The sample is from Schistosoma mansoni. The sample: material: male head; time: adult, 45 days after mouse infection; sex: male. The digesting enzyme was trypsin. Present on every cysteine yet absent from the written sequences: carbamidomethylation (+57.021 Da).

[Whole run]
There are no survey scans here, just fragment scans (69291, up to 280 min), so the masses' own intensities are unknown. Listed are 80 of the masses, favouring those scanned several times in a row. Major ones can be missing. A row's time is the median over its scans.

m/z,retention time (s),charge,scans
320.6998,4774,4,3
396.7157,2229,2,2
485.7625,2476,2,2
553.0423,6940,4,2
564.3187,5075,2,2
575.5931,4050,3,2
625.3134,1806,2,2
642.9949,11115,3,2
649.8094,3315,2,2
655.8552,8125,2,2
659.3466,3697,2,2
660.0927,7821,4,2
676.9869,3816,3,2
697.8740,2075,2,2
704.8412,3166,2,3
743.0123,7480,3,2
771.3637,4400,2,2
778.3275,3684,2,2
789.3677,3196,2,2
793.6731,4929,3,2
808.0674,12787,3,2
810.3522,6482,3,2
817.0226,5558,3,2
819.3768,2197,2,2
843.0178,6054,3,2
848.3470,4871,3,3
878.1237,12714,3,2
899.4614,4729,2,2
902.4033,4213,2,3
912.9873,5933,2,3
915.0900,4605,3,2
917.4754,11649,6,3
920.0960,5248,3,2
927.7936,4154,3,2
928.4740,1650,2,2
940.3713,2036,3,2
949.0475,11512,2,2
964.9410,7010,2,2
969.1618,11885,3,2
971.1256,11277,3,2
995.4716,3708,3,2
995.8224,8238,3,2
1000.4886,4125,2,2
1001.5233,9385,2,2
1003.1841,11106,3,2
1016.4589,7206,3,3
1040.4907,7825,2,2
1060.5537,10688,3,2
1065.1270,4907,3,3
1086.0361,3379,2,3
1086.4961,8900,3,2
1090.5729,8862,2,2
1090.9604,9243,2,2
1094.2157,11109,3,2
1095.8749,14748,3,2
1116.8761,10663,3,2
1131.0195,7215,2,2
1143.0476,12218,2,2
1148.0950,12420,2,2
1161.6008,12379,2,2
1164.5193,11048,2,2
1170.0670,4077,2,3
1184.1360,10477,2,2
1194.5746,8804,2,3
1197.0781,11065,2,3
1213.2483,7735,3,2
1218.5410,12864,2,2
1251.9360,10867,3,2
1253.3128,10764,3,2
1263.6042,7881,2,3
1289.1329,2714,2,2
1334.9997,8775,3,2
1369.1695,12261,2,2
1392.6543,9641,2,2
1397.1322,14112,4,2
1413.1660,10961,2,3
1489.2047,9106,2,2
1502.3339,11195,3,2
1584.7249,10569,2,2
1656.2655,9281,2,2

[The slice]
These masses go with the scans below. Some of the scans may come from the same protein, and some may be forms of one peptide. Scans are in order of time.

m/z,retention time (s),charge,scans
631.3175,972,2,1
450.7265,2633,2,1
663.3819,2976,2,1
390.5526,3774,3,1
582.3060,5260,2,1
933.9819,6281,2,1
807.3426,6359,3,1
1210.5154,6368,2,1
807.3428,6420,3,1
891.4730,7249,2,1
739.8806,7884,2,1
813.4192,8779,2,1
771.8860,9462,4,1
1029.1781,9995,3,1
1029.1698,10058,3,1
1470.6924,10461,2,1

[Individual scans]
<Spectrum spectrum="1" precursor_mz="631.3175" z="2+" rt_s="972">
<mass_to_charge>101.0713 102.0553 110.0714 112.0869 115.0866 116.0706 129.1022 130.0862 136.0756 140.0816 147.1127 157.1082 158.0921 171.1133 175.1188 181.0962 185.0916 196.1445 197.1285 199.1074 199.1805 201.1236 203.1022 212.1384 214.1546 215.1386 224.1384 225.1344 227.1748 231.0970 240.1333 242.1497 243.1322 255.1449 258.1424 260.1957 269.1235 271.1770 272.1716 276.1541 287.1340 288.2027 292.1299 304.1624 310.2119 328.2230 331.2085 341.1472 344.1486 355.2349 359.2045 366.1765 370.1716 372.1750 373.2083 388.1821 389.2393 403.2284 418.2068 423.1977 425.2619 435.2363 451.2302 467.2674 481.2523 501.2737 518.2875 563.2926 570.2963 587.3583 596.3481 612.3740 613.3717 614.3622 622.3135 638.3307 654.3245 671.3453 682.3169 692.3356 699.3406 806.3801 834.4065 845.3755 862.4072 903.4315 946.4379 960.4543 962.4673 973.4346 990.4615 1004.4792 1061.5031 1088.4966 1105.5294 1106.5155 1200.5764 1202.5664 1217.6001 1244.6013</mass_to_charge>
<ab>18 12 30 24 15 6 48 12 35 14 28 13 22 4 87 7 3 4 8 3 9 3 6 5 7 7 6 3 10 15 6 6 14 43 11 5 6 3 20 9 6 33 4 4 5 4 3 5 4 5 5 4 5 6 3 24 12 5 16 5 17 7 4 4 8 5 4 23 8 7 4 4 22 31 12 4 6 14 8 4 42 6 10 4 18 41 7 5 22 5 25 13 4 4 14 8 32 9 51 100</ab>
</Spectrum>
Peptide matches:
1. RTTPNEYQPR	high
From: Putative gelsolin (A0A3Q0KUI2)
Peak annotations: 175.1188 is y1 +R, 272.1716 is y2 +P, 563.2926 is y4 +YQ, 692.3356 is y5 +E, 806.3801 is y6 +N, 903.4315 is y7 +P, 1004.4792 is y8 +T, 1105.5294 is y9 +T, 359.2045 is b3 +RTT, 570.2963 is b5 +PN, 699.3406 is b6 +E, 862.4072 is b7 +Y, 990.4615 is b8 +Q, 157.1082 is y1-18, 158.0921 is y1-17, 255.1449 is y2-17, 1088.4966 is y9-17, 682.3169 is b6-17, 845.3755 is b7-17, 423.1977 is b7-17^2, 973.4346 is b8-17, 331.2085 is a3, 671.3453 is a6, 834.4065 is a7, 962.4673 is a8, 622.3135 is precursor-18^2, 341.1472 is internal-PNE, 101.0713 is imm. Q, 102.0553 is imm. E, 112.0869 is imm. R-17, 136.0756 is imm. Y

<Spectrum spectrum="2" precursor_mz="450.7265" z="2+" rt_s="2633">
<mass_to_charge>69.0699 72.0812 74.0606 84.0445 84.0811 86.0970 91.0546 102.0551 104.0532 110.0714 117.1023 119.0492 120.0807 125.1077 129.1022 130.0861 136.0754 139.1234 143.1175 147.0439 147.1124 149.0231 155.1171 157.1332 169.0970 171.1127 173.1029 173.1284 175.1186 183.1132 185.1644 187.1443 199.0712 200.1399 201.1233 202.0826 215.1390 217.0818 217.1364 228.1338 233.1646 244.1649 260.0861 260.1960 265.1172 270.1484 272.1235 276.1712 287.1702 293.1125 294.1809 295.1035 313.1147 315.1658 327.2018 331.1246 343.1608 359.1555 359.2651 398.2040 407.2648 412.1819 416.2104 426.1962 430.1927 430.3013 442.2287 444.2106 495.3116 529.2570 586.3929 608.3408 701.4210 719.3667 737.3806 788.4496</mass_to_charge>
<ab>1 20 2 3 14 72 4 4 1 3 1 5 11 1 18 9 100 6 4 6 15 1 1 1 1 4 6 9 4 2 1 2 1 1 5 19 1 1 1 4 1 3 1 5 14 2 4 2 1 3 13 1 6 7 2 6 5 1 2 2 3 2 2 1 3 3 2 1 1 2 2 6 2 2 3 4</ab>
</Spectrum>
Peptide matches:
1. YESNLFK	high
From: Putative gelsolin (A0A3Q0KUI2)
Peak annotations: 147.1124 is y1 +K, 294.1809 is y2 +F, 407.2648 is y3 +L, 608.3408 is y5 +SN, 737.3806 is y6 +E, 293.1125 is b2 +YE, 129.1022 is y1-18, 130.0861 is y1-17, 276.1712 is y2-18, 719.3667 is y6-18, 265.1172 is a2, 199.0712 is internal-ES-18, 200.1399 is internal-NL-28, 202.0826 is internal-SN, 217.0818 is internal-ES, 228.1338 is internal-NL, 313.1147 is internal-ESN-18, 315.1658 is internal-SNL, 331.1246 is internal-ESN, 444.2106 is internal-ESNL, 84.0445 is imm. E-18, 84.0811 is imm. K-17, 86.0970 is imm. L/I, 102.0551 is imm. E, 120.0807 is imm. F, 136.0754 is imm. Y

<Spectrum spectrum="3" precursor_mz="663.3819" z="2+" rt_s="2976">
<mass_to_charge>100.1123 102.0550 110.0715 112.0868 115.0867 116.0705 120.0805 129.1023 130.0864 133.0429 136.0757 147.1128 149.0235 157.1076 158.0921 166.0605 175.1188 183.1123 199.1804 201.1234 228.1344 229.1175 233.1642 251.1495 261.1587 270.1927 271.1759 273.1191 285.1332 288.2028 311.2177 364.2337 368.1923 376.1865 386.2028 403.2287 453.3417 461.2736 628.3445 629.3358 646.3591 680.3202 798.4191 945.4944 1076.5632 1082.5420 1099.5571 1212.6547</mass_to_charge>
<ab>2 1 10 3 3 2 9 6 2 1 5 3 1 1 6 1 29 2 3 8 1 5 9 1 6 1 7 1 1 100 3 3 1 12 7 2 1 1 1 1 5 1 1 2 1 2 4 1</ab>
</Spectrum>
Peptide matches:
1. LLHFLQEGGRR	medium
From: Putative gelsolin (A0A3Q0KUI2), if the peptide is right
Peak annotations: 175.1188 is y1 +R, 1099.5571 is y9, 1212.6547 is y10 +L, 364.2337 is b3 +LLH, 157.1076 is y1-18, 158.0921 is y1-17, 798.4191 is y7-17, 945.4944 is y8-17, 1082.5420 is y9-17, 199.1804 is a2, 102.0550 is imm. E, 110.0715 is imm. H, 112.0868 is imm. R-17, 120.0805 is imm. F

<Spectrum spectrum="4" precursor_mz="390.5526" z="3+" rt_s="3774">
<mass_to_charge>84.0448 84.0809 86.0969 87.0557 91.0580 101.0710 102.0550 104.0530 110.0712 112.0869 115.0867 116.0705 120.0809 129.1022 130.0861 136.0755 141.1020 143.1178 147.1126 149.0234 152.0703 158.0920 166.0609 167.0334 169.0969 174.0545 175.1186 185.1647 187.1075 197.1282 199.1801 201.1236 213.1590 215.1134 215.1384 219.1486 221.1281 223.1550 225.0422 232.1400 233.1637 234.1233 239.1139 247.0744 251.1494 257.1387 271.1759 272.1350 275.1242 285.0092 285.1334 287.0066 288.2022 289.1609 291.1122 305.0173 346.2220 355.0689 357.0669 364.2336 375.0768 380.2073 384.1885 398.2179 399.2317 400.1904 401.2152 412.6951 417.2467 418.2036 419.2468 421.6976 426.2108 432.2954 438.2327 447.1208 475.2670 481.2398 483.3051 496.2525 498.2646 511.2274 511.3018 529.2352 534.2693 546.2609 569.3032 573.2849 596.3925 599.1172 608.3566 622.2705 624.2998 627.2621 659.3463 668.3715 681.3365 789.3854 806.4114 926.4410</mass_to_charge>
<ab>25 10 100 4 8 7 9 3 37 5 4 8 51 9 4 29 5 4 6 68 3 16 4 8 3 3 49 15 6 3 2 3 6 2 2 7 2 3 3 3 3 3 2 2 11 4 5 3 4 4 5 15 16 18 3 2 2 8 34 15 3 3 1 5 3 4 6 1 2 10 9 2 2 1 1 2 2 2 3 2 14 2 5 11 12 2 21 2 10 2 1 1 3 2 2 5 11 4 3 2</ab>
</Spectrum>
Peptide matches:
1. LLHFLQEGGR	high
From: Putative gelsolin (A0A3Q0KUI2)
Peak annotations: 175.1186 is y1 +R, 232.1400 is y2 +G, 289.1609 is y3 +G, 418.2036 is y4 +E, 546.2609 is y5 +Q, 659.3463 is y6 +L, 806.4114 is y7 +F, 364.2336 is b3 +LLH, 511.3018 is b4 +F, 498.2646 is b9^2, 158.0920 is y1-17, 215.1134 is y2-17, 272.1350 is y3-17, 400.1904 is y4-18, 529.2352 is y5-17, 789.3854 is y7-17, 926.4410 is y8-17, 346.2220 is b3-18, 199.1801 is a2, 483.3051 is a4, 223.1550 is internal-LH-28, 251.1494 is internal-LH, 257.1387 is internal-HF-28, 285.1334 is internal-HF, 398.2179 is internal-LHF, 84.0448 is imm. E-18, 86.0969 is imm. L/I, 101.0710 is imm. Q, 102.0550 is imm. E, 110.0712 is imm. H, 112.0869 is imm. R-17, 120.0809 is imm. F

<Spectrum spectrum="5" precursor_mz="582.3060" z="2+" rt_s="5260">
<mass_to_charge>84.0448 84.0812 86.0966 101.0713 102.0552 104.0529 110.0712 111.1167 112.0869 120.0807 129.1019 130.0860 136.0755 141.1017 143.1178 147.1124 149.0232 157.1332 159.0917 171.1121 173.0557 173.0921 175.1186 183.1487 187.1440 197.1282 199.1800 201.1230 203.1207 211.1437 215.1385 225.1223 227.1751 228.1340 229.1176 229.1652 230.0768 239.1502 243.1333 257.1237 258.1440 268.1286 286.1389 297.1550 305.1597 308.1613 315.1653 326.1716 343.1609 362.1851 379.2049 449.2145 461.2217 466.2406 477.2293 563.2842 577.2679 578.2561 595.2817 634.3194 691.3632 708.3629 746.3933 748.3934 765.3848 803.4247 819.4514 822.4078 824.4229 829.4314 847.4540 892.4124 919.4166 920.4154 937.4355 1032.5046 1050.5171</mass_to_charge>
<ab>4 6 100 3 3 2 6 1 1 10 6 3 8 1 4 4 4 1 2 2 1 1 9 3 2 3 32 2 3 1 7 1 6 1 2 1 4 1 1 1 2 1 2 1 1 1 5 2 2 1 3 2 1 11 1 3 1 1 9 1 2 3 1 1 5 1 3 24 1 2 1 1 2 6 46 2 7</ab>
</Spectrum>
Peptide matches:
1. ILN(deam)GGIESGFR	high
From: Putative gelsolin (A0A3Q0KUI2)
Peak annotations: 175.1186 is y1 +R, 379.2049 is y3 +GF, 466.2406 is y4 +S, 595.2817 is y5 +E, 708.3629 is y6 +I, 765.3848 is y7 +G, 822.4078 is y8 +G, 937.4355 is y9 +N(deam), 1050.5171 is y10 +L, 227.1751 is b2 +IL, 305.1597 is y2-17, 362.1851 is y3-17, 449.2145 is y4-17, 577.2679 is y5-18, 578.2561 is y5-17, 919.4166 is y9-18, 920.4154 is y9-17, 1032.5046 is y10-18, 199.1800 is a2, 143.1178 is internal-GI-28, 171.1121 is internal-GI, 173.0557 is internal-N(deam)G, 201.1230 is internal-LN(deam)-28, 215.1385 is internal-IE-28, 225.1223 is internal-IE-18, 228.1340 is internal-GGI, 229.1176 is internal-LN(deam), 230.0768 is internal-N(deam)GG, 243.1333 is internal-IE, 286.1389 is internal-LN(deam)G, 343.1609 is internal-LN(deam)GG, 84.0448 is imm. E-18, 86.0966 is imm. L/I, 102.0552 is imm. E, 112.0869 is imm. R-17, 120.0807 is imm. F

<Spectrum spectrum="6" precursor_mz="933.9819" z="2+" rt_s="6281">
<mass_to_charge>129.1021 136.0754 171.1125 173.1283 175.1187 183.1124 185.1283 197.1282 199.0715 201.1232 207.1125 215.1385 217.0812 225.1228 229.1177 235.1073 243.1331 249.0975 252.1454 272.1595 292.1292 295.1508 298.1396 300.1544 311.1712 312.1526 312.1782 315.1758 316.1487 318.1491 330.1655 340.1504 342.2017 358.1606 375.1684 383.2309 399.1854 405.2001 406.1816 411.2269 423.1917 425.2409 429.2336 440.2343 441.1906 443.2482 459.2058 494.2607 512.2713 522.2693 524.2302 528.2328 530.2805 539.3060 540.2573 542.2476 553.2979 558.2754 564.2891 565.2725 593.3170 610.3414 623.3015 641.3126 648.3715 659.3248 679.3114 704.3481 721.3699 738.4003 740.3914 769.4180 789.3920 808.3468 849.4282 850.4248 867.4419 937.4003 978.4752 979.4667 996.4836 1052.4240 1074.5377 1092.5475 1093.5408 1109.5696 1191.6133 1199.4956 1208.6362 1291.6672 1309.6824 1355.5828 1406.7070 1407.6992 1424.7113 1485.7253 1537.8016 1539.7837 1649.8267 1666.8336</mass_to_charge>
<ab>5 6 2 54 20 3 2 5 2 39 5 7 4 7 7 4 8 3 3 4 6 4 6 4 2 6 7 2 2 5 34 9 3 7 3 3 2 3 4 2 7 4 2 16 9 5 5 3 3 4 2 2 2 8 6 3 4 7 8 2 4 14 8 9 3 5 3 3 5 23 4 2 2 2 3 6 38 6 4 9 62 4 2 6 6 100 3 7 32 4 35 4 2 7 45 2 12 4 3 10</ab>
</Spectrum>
Peptide matches:
1. TVELDTVLEEQAVQHR	high
From: Putative gelsolin (A0A3Q0KUI2)
Peak annotations: 175.1187 is y1 +R, 312.1782 is y2 +H, 440.2343 is y3 +Q, 539.3060 is y4 +V, 610.3414 is y5 +A, 738.4003 is y6 +Q, 867.4419 is y7 +E, 996.4836 is y8 +E, 1109.5696 is y9 +L, 1208.6362 is y10 +V, 1309.6824 is y11 +T, 1424.7113 is y12 +D, 1537.8016 is y13 +L, 1666.8336 is y14 +E, 201.1232 is b2 +TV, 330.1655 is b3 +E, 443.2482 is b4 +L, 558.2754 is b5 +D, 659.3248 is b6 +T, 295.1508 is y2-17, 593.3170 is y5-17, 721.3699 is y6-17, 849.4282 is y7-18, 978.4752 is y8-18, 979.4667 is y8-17, 1092.5475 is y9-17, 1191.6133 is y10-17, 1291.6672 is y11-18, 1406.7070 is y12-18, 704.3481 is y12-17^2, 183.1124 is b2-18, 312.1526 is b3-18, 425.2409 is b4-18, 641.3126 is b6-18, 173.1283 is a2, 530.2805 is a5, 171.1125 is internal-AV, 199.0715 is internal-DT-18, 215.1385 is internal-EL-28, 217.0812 is internal-DT, 225.1228 is internal-EL-18, 229.1177 is internal-VE, 243.1331 is internal-EL, 298.1396 is internal-DTV-18, 316.1487 is internal-DTV, 340.1504 is internal-ELD-18, 342.2017 is internal-VEL, 358.1606 is internal-ELD, 429.2336 is internal-LDTV, 459.2058 is internal-ELDT

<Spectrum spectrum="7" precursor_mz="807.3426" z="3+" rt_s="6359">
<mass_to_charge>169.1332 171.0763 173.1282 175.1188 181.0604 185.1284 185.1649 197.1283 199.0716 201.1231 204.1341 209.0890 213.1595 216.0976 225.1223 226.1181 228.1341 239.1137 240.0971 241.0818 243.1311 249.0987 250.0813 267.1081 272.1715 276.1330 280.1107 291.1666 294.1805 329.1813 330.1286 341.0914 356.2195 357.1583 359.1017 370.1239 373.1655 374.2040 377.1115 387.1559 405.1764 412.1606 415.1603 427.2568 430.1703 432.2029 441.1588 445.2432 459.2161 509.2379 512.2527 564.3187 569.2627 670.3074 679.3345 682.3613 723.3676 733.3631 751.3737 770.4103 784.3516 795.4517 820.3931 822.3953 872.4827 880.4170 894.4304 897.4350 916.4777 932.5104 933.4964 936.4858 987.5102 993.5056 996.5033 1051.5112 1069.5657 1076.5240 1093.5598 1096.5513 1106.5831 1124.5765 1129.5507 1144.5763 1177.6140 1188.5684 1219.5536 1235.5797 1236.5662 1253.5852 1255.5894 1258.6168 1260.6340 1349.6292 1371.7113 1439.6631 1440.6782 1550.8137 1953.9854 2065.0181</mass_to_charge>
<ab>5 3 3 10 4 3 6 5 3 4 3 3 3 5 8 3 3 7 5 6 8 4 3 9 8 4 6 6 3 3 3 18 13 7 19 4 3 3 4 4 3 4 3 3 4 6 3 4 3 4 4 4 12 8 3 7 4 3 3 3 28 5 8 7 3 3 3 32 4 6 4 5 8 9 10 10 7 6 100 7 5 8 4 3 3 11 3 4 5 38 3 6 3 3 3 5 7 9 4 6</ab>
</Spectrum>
Peptide matches:
1. ESCFQEEAWCPVINTHCPR	high
From: Putative gelsolin (A0A3Q0KUI2)
Peak annotations: 175.1188 is y1 +R, 272.1715 is y2 +P, 432.2029 is y3 +C, 569.2627 is y4 +H, 670.3074 is y5 +T, 784.3516 is y6 +N, 897.4350 is y7 +I, 996.5033 is y8 +V, 1093.5598 is y9 +P, 1253.5852 is y10 +C, 1439.6631 is y11 +W, 377.1115 is b3 +ESC, 880.4170 is y7-17, 1076.5240 is y9-17, 1235.5797 is y10-18, 1236.5662 is y10-17, 199.0716 is b2-18, 359.1017 is b3-18, 169.1332 is internal-PV-28, 185.1649 is internal-VI-28, 197.1283 is internal-PV, 213.1595 is internal-VI, 216.0976 is internal-NT, 228.1341 is internal-IN, 239.1137 is internal-TH, 276.1330 is internal-FQ, 329.1813 is internal-INT, 330.1286 is internal-EEA, 357.1583 is internal-CPV, 405.1764 is internal-FQE, 1440.6782 is y11+i

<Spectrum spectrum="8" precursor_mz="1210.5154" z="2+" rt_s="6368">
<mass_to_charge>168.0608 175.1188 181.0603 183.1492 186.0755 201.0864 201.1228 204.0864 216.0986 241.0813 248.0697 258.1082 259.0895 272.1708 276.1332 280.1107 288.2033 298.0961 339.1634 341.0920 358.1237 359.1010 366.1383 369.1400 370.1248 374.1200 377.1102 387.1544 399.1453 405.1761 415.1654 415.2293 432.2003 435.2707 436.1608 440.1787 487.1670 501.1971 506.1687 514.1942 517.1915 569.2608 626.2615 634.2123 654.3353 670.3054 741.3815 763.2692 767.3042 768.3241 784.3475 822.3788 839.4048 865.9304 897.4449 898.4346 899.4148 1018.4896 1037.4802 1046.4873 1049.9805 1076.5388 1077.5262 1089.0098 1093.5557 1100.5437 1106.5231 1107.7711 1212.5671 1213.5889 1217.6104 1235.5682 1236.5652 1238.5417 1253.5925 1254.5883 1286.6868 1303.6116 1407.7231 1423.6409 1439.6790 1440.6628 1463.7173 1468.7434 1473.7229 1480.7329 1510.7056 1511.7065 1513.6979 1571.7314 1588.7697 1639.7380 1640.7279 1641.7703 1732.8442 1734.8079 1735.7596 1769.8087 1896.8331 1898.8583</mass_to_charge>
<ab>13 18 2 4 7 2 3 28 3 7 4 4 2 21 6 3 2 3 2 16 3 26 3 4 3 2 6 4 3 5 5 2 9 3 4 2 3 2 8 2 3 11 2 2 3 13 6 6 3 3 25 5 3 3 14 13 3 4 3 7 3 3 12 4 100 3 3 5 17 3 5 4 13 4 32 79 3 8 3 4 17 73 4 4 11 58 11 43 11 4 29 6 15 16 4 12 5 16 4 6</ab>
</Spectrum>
The same neutral mass as scan 7, at another charge and at about the same time. Shared peaks include scan 7's y3, y4, y5, y6, y7, y9, y10 and y11.
Peptide matches:
1. ESCFQEEAWCPVINTHCPR	high
From: Putative gelsolin (A0A3Q0KUI2)
Peak annotations: 175.1188 is y1 +R, 272.1708 is y2 +P, 432.2003 is y3 +C, 569.2608 is y4 +H, 670.3054 is y5 +T, 784.3475 is y6 +N, 897.4449 is y7 +I, 1093.5557 is y9 +PV, 1253.5925 is y10 +C, 1439.6790 is y11 +W, 1510.7056 is y12 +A, 1639.7380 is y13 +E, 1896.8331 is y15 +QE, 377.1102 is b3 +ESC, 1076.5388 is y9-17, 1235.5682 is y10-18, 1236.5652 is y10-17, 359.1010 is b3-18, 506.1687 is b4-18, 763.2692 is b6-18, 399.1453 is internal-THC, 405.1761 is internal-FQE, 436.1608 is internal-CFQ

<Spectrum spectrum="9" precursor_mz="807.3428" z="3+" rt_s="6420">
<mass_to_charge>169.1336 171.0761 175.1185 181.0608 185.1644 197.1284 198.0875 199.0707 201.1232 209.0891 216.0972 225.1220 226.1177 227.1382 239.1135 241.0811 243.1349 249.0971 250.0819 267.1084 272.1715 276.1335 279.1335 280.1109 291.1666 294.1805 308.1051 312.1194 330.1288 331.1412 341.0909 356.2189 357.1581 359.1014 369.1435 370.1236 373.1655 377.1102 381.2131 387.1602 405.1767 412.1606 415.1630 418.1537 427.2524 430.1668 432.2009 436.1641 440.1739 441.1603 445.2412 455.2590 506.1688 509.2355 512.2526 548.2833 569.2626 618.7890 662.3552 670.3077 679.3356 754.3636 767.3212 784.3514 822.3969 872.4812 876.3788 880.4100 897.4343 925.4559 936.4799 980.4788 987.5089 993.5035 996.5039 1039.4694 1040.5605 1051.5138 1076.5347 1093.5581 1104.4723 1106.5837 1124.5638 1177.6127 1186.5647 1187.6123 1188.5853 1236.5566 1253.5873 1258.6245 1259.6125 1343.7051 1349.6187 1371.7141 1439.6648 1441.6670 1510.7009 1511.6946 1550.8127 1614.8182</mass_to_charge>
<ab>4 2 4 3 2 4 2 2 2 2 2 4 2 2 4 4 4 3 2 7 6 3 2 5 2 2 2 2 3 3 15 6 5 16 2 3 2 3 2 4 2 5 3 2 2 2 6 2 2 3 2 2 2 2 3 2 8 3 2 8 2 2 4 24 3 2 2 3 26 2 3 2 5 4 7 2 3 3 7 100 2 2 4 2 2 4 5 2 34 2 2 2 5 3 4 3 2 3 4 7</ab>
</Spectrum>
The same precursor as scan 7. The peaks in common include scan 7's y4, y5, y6, y7, y8, y9, y10 and y11.
Peptide matches:
1. ESCFQEEAWCPVINTHCPR	high
From: Putative gelsolin (A0A3Q0KUI2)
Peak annotations: 175.1185 is y1 +R, 272.1715 is y2 +P, 432.2009 is y3 +C, 569.2626 is y4 +H, 670.3077 is y5 +T, 784.3514 is y6 +N, 897.4343 is y7 +I, 996.5039 is y8 +V, 1093.5581 is y9 +P, 1253.5873 is y10 +C, 1439.6648 is y11 +W, 1510.7009 is y12 +A, 377.1102 is b3 +ESC, 767.3212 is y6-17, 880.4100 is y7-17, 1076.5347 is y9-17, 1236.5566 is y10-17, 618.7890 is y10-17^2, 876.3788 is y14-17^2, 199.0707 is b2-18, 359.1014 is b3-18, 506.1688 is b4-18, 169.1336 is internal-PV-28, 197.1284 is internal-PV, 198.0875 is internal-NT-18, 216.0972 is internal-NT, 239.1135 is internal-TH, 276.1335 is internal-FQ, 280.1109 is internal-CF-28, 308.1051 is internal-CF, 312.1194 is internal-EEA-18, 330.1288 is internal-EEA, 357.1581 is internal-CPV, 405.1767 is internal-FQE, 418.1537 is internal-AWC, 436.1641 is internal-CFQ, 1511.6946 is y12+i

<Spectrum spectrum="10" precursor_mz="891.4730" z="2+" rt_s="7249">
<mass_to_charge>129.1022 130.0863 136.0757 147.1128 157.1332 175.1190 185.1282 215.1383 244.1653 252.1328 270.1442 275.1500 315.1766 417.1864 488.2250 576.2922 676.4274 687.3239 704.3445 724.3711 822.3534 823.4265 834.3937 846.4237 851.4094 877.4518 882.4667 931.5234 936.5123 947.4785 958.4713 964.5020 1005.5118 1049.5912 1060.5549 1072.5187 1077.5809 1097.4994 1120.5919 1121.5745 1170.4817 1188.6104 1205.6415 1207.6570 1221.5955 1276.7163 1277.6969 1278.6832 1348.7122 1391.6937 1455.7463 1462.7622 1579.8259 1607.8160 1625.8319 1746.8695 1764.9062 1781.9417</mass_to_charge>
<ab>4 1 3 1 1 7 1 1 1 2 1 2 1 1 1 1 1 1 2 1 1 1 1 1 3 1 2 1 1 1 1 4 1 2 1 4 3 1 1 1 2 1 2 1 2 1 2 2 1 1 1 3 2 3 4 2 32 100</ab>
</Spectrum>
Peptide matches:
1. RYNAAQFLLQVSSER	fairly high
From: Putative gelsolin (A0A3Q0KUI2)
Peak annotations: 175.1190 is y1 +R, 931.5234 is y8, 1277.6969 is y11 +AQF, 1348.7122 is y12 +A, 1462.7622 is y13 +N, 1625.8319 is y14 +Y, 576.2922 is b5, 704.3445 is b6 +Q, 851.4094 is b7 +F, 964.5020 is b8 +L, 1077.5809 is b9 +L, 1205.6415 is b10 +Q, 1607.8160 is b14, 417.1864 is b3-17, 488.2250 is b4-17, 687.3239 is b6-17, 834.3937 is b7-17, 947.4785 is b8-17, 1060.5549 is b9-17, 1188.6104 is b10-17, 1049.5912 is a9, 1579.8259 is a14, 882.4667 is precursor-18^2, 136.0757 is imm. Y

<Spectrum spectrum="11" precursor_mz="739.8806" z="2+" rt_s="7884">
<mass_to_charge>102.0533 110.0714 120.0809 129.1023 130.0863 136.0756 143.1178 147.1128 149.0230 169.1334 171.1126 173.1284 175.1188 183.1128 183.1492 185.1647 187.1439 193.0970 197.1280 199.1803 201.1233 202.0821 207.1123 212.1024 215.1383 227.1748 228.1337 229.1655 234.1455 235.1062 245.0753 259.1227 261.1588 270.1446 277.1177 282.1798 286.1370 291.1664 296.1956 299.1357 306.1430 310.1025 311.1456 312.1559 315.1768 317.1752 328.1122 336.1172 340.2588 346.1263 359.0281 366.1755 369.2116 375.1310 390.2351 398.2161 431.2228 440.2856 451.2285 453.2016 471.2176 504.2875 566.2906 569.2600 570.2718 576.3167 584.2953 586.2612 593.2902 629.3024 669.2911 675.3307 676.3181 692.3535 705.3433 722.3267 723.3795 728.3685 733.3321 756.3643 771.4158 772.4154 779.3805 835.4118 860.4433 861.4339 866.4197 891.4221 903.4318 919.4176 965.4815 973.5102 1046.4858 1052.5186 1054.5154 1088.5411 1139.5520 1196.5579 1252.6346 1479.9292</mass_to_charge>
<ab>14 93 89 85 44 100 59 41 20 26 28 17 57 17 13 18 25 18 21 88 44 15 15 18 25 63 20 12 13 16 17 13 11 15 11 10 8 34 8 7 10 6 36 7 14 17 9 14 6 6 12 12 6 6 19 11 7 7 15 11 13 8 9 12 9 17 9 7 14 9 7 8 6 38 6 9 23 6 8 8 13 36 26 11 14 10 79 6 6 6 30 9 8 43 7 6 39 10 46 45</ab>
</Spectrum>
Peptide matches:
1. GLGYDIHFWVGSK	fairly high
From: Putative gelsolin (A0A3Q0KUI2)
Peak annotations: 147.1128 is y1 +K, 234.1455 is y2 +S, 291.1664 is y3 +G, 390.2351 is y4 +V, 576.3167 is y5 +W, 723.3795 is y6 +F, 860.4433 is y7 +H, 973.5102 is y8 +I, 1088.5411 is y9 +D, 171.1126 is b2 +GL, 228.1337 is b3 +G, 756.3643 is b7, 903.4318 is b8 +F, 129.1023 is y1-18, 130.0863 is y1-17, 143.1178 is a2, 728.3685 is a7, 336.1172 is internal-GYD, 366.1755 is internal-DIH, 398.2161 is internal-IHF, 584.2953 is internal-IHFW, 110.0714 is imm. H, 120.0809 is imm. F, 136.0756 is imm. Y

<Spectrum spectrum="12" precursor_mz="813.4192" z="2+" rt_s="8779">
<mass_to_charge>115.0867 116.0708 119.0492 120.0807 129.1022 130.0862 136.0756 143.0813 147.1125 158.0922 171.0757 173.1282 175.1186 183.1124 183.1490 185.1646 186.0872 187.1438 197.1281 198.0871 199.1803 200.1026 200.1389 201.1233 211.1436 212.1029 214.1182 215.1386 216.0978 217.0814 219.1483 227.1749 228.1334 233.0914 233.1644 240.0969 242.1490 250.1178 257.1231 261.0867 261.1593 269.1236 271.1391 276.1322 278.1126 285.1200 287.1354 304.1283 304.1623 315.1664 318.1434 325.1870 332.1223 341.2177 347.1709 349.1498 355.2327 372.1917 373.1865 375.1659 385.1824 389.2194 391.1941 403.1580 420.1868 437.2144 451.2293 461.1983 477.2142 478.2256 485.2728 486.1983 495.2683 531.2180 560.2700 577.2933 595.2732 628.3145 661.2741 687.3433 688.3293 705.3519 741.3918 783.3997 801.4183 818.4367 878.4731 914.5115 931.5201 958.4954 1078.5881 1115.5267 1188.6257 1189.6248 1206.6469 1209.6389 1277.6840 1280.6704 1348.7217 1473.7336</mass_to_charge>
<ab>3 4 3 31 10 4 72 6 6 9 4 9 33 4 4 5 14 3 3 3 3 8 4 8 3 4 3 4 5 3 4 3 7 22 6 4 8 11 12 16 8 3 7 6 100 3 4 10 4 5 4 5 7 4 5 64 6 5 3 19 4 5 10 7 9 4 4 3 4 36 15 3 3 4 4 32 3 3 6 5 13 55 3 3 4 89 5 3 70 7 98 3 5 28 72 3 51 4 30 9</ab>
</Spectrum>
Relative to scan 10, this peptide measures about 156.11 Da lighter. Shared peaks include that scan's y1, y8, y11 and y12. Moved by the same mass: scan 10's b5 to 420.1868 (b4 here).
Peptide matches:
1. YNAAQFLLQVSSER	high
From: Putative gelsolin (A0A3Q0KUI2)
Peak annotations: 175.1186 is y1 +R, 304.1623 is y2 +E, 391.1941 is y3 +S, 478.2256 is y4 +S, 577.2933 is y5 +V, 705.3519 is y6 +Q, 818.4367 is y7 +L, 931.5201 is y8 +L, 1078.5881 is y9 +F, 1206.6469 is y10 +Q, 1277.6840 is y11 +A, 1348.7217 is y12 +A, 278.1126 is b2 +YN, 349.1498 is b3 +A, 420.1868 is b4 +A, 158.0922 is y1-17, 287.1354 is y2-17, 373.1865 is y3-18, 461.1983 is y4-17, 560.2700 is y5-17, 687.3433 is y6-18, 688.3293 is y6-17, 1188.6257 is y10-18, 1189.6248 is y10-17, 261.0867 is b2-17, 332.1223 is b3-17, 403.1580 is b4-17, 531.2180 is b5-17, 250.1178 is a2, 115.0867 is internal-AA-28, 143.0813 is internal-AA, 186.0872 is internal-NA, 199.1803 is internal-LL-28, 200.1026 is internal-AQ, 200.1389 is internal-QV-28, 217.0814 is internal-SE, 227.1749 is internal-LL, 228.1334 is internal-QV, 233.1644 is internal-FL-28, 242.1490 is internal-LQ, 257.1231 is internal-NAA, 261.1593 is internal-FL, 271.1391 is internal-AAQ, 276.1322 is internal-QF, 315.1664 is internal-QVS, 341.2177 is internal-LQV, 347.1709 is internal-AQF, 355.2327 is internal-LLQ, 385.1824 is internal-NAAQ, 389.2194 is internal-QFL, 120.0807 is imm. F, 136.0756 is imm. Y

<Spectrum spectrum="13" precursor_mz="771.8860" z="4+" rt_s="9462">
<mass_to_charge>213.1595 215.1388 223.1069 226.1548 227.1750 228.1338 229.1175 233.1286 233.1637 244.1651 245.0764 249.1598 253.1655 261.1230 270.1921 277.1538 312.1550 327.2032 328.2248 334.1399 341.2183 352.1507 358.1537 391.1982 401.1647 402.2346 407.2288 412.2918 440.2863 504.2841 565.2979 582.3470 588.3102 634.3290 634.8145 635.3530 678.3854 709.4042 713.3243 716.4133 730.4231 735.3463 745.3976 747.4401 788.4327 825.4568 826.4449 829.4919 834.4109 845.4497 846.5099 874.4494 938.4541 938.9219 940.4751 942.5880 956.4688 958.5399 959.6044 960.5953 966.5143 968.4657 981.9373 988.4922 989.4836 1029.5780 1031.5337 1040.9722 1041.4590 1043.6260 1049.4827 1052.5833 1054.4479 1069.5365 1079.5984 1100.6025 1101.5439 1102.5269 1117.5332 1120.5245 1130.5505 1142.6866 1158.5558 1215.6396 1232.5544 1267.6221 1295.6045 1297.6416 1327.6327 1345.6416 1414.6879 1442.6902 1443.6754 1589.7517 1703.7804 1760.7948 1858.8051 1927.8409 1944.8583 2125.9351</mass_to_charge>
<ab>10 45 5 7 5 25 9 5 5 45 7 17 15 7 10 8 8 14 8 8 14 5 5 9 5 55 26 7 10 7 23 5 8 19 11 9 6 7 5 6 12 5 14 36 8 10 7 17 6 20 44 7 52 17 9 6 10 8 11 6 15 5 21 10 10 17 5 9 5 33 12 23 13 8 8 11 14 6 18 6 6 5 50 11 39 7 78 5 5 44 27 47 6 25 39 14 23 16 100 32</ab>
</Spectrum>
Peptide matches:
1. IRPVNENDYGHFFNGDSYIVLNIYPK	high
From: Putative gelsolin (A0A3Q0KUI2)
Peak annotations: 244.1651 is y2 +PK, 407.2288 is y3 +Y, 747.4401 is y6 +LNI, 846.5099 is y7 +V, 959.6044 is y8 +I, 270.1921 is b2 +IR, 709.4042 is b6, 938.4541 is b8 +ND, 1101.5439 is b9 +Y, 1158.5558 is b10 +G, 1295.6045 is b11 +H, 1442.6902 is b12 +F, 1589.7517 is b13 +F, 1703.7804 is b14 +N, 1760.7948 is b15 +G, 981.9373 is b17^2 +DS, 2125.9351 is b18 +Y, 226.1548 is y2-18, 730.4231 is y6-17, 829.4919 is y7-17, 253.1655 is b2-17, 713.3243 is b12-17^2, 1858.8051 is b16-17, 1944.8583 is b17-18, 1267.6221 is a11, 1414.6879 is a12, 213.1595 is internal-IV, 228.1338 is internal-LN, 233.1286 is internal-YP-28, 249.1598 is internal-YI-28, 261.1230 is internal-YP, 277.1538 is internal-YI, 327.2032 is internal-VLN, 341.2183 is internal-LNI, 358.1537 is internal-YGH, 391.1982 is internal-NIY, 440.2863 is internal-IVLN, 504.2841 is internal-LNIY

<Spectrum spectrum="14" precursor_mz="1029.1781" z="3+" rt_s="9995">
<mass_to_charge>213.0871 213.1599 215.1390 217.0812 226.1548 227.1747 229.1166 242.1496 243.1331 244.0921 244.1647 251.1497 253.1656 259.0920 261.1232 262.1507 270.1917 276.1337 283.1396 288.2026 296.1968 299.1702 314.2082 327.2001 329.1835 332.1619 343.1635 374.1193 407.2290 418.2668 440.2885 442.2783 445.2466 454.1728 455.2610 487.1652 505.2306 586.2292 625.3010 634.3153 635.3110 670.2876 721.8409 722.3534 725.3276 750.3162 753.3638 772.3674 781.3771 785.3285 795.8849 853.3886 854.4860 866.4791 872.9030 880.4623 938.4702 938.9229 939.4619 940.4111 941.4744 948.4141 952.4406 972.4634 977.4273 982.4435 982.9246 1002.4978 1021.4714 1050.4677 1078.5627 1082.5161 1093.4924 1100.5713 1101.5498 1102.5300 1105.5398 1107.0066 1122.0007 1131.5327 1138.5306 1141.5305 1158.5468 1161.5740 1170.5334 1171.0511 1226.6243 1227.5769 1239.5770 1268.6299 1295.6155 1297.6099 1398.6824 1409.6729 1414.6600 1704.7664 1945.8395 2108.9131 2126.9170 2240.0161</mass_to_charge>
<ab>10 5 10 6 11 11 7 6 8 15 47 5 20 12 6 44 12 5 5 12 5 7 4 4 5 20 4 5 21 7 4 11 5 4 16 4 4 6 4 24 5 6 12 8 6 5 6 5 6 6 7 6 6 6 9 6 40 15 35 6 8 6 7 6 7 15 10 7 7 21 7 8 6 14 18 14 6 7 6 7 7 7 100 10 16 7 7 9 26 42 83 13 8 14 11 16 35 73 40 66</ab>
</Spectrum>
Compared with scan 13, the neutral mass is about 1.00 Da heavier. The peaks in common include scan 13's b2, b8, b9, b10, b11, y2 and y3. Moved by the same mass, divided by the ion's charge: scan 13's b14 to 1704.7664, b17^2 to 982.4435, b18 to 2126.9170.
Peptide matches:
1. IRPVNENDYGHFFN(deam)GDSYIVLNIYPK	fairly high
From: Putative gelsolin (A0A3Q0KUI2)
Peak annotations: 244.1647 is y2 +PK, 407.2290 is y3 +Y, 270.1917 is b2 +IR, 938.4702 is b8, 1101.5498 is b9 +Y, 1158.5468 is b10 +G, 1295.6155 is b11 +H, 721.8409 is b12^2 +F, 1704.7664 is b14 +FN(deam), 938.9229 is b16^2 +GD, 982.4435 is b17^2 +S, 2126.9170 is b18 +Y, 2240.0161 is b19 +I, 226.1548 is y2-18, 253.1656 is b2-17, 1141.5305 is b10-17, 872.9030 is b15-17^2, 1945.8395 is b17-18, 2108.9131 is b18-18, 213.1599 is internal-IV, 244.0921 is internal-NE, 261.1232 is internal-YP, 327.2001 is internal-VLN, 343.1635 is internal-VNE, 440.2885 is internal-IVLN

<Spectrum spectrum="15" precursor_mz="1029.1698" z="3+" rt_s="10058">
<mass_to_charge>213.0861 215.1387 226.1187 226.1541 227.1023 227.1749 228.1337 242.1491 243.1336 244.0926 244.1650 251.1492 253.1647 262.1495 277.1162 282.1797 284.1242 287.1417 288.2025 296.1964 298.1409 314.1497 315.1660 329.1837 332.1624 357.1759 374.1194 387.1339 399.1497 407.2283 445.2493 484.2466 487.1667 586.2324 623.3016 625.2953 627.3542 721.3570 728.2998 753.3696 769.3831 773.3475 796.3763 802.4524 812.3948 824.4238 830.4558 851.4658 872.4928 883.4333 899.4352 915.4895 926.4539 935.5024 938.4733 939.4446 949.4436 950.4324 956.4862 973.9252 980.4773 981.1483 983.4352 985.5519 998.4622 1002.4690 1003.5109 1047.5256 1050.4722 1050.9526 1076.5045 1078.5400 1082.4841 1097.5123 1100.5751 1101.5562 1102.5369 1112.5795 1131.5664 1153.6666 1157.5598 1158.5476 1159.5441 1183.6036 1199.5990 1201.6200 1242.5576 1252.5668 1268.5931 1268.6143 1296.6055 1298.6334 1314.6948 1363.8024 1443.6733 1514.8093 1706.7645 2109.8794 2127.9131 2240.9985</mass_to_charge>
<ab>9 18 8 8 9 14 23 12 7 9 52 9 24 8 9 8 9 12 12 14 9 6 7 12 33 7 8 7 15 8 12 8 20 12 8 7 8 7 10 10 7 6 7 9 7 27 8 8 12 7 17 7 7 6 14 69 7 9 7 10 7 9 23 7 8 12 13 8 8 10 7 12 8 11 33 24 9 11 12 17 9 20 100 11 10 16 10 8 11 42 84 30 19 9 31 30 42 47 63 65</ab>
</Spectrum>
Peptide matches:
1. IRPVNEN(deam)DYGHFFNGDSYIVLNIYPK	low
2. IRPVN(deam)ENDYGHFFNGDSYIVLNIYPK	very low
From: Putative gelsolin (A0A3Q0KUI2), if the peptide is right
Peak annotations for the first candidate: 244.1650 is y2 +PK, 407.2283 is y3 +Y, 1131.5664 is y19^2, 824.4238 is b7, 939.4446 is b8 +D, 1102.5369 is b9 +Y, 1159.5441 is b10 +G, 1296.6055 is b11 +H, 1443.6733 is b12 +F, 226.1541 is y2-18, 253.1647 is b2-17, 973.9252 is b17-17^2, 2109.8794 is b18-17, 1268.6143 is a11

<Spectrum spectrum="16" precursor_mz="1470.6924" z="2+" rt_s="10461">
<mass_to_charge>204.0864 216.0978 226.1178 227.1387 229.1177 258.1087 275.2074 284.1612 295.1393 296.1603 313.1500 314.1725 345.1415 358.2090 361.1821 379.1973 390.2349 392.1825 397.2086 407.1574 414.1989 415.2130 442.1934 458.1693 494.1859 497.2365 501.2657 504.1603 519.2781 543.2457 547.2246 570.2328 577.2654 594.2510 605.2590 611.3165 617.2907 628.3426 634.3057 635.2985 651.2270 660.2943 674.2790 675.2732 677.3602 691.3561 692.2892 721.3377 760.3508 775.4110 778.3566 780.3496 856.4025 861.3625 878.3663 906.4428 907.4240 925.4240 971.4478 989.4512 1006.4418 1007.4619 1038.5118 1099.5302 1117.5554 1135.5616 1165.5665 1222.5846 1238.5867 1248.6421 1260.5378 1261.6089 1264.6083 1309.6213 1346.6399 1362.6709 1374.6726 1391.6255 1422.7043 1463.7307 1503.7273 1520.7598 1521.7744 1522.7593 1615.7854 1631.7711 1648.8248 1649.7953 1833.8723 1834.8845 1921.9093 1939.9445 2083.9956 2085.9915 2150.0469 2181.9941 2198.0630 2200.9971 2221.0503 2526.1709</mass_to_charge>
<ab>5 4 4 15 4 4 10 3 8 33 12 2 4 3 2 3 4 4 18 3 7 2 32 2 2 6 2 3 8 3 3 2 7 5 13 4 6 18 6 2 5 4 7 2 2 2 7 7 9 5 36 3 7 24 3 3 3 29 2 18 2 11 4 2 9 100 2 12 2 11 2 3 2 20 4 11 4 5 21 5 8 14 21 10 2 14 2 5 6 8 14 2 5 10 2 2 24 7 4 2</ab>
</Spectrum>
Peptide matches:
1. (ac)-ALSTPSQEYSWQGTNLPLFGSDEDKK	high
From: Putative gelsolin (A0A3Q0KUI2)
Peak annotations: 275.2074 is y2 +KK, 390.2349 is y3 +D, 519.2781 is y4 +E, 634.3057 is y5 +D, 721.3377 is y6 +S, 778.3566 is y7 +G, 925.4240 is y8 +F, 1038.5118 is y9 +L, 1135.5616 is y10 +P, 1248.6421 is y11 +L, 1362.6709 is y12 +N, 1463.7307 is y13 +T, 1520.7598 is y14 +G, 1648.8248 is y15 +Q, 1834.8845 is y16 +W, 1921.9093 is y17 +S, 2526.1709 is y22, 227.1387 is b2 +(ac)-AL, 314.1725 is b3 +S, 415.2130 is b4 +T, 856.4025 is b8, 501.2657 is y4-18, 760.3508 is y7-18, 907.4240 is y8-18, 1117.5554 is y10-18, 1503.7273 is y14-17, 1631.7711 is y15-17, 296.1603 is b3-18, 397.2086 is b4-18, 216.0978 is internal-SQ, 258.1087 is internal-QE, 295.1393 is internal-PSQ-18, 313.1500 is internal-PSQ, 345.1415 is internal-SQE, 358.2090 is internal-PLF, 407.1574 is internal-FGSD, 414.1989 is internal-TPSQ, 442.1934 is internal-PSQE, 605.2590 is internal-PSQEY, 617.2907 is internal-PLFGSD, 692.2892 is internal-PSQEYS, 1521.7744 is y14+i

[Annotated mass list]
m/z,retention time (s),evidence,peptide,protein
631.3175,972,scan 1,RTTPNEYQPR,Putative gelsolin (A0A3Q0KUI2)
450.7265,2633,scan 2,YESNLFK,Putative gelsolin (A0A3Q0KUI2)
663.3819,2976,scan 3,LLHFLQEGGRR (uncertain),"Putative gelsolin (A0A3Q0KUI2), if the peptide is right"
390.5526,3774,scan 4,LLHFLQEGGR,Putative gelsolin (A0A3Q0KUI2)
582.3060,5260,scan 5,ILN(deam)GGIESGFR,Putative gelsolin (A0A3Q0KUI2)
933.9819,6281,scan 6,TVELDTVLEEQAVQHR,Putative gelsolin (A0A3Q0KUI2)
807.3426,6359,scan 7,ESCFQEEAWCPVINTHCPR,Putative gelsolin (A0A3Q0KUI2)
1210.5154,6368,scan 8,ESCFQEEAWCPVINTHCPR,Putative gelsolin (A0A3Q0KUI2)
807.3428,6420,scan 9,ESCFQEEAWCPVINTHCPR,Putative gelsolin (A0A3Q0KUI2)
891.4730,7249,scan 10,RYNAAQFLLQVSSER,Putative gelsolin (A0A3Q0KUI2)
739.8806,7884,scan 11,GLGYDIHFWVGSK,Putative gelsolin (A0A3Q0KUI2)
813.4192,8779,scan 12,YNAAQFLLQVSSER,Putative gelsolin (A0A3Q0KUI2)
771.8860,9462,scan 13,IRPVNENDYGHFFNGDSYIVLNIYPK,Putative gelsolin (A0A3Q0KUI2)
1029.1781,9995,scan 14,IRPVNENDYGHFFN(deam)GDSYIVLNIYPK,Putative gelsolin (A0A3Q0KUI2)
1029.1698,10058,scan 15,IRPVNEN(deam)DYGHFFNGDSYIVLNIYPK (only a guess),"Putative gelsolin (A0A3Q0KUI2), if the peptide is right"
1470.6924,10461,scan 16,(ac)-ALSTPSQEYSWQGTNLPLFGSDEDKK,Putative gelsolin (A0A3Q0KUI2)

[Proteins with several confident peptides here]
- Scans 1, 2, 4, 5, 6, 7, 8, 9, 10, 11, 12, 13, 14 and 16: 11 peptides of Putative gelsolin (A0A3Q0KUI2). These scans cover residues 2-27, 31-49, 60-85, 88-100, 113-128, 133-139, 147-177 and 218-232 of its 373 residues. Scans 3 and 15 may belong here too.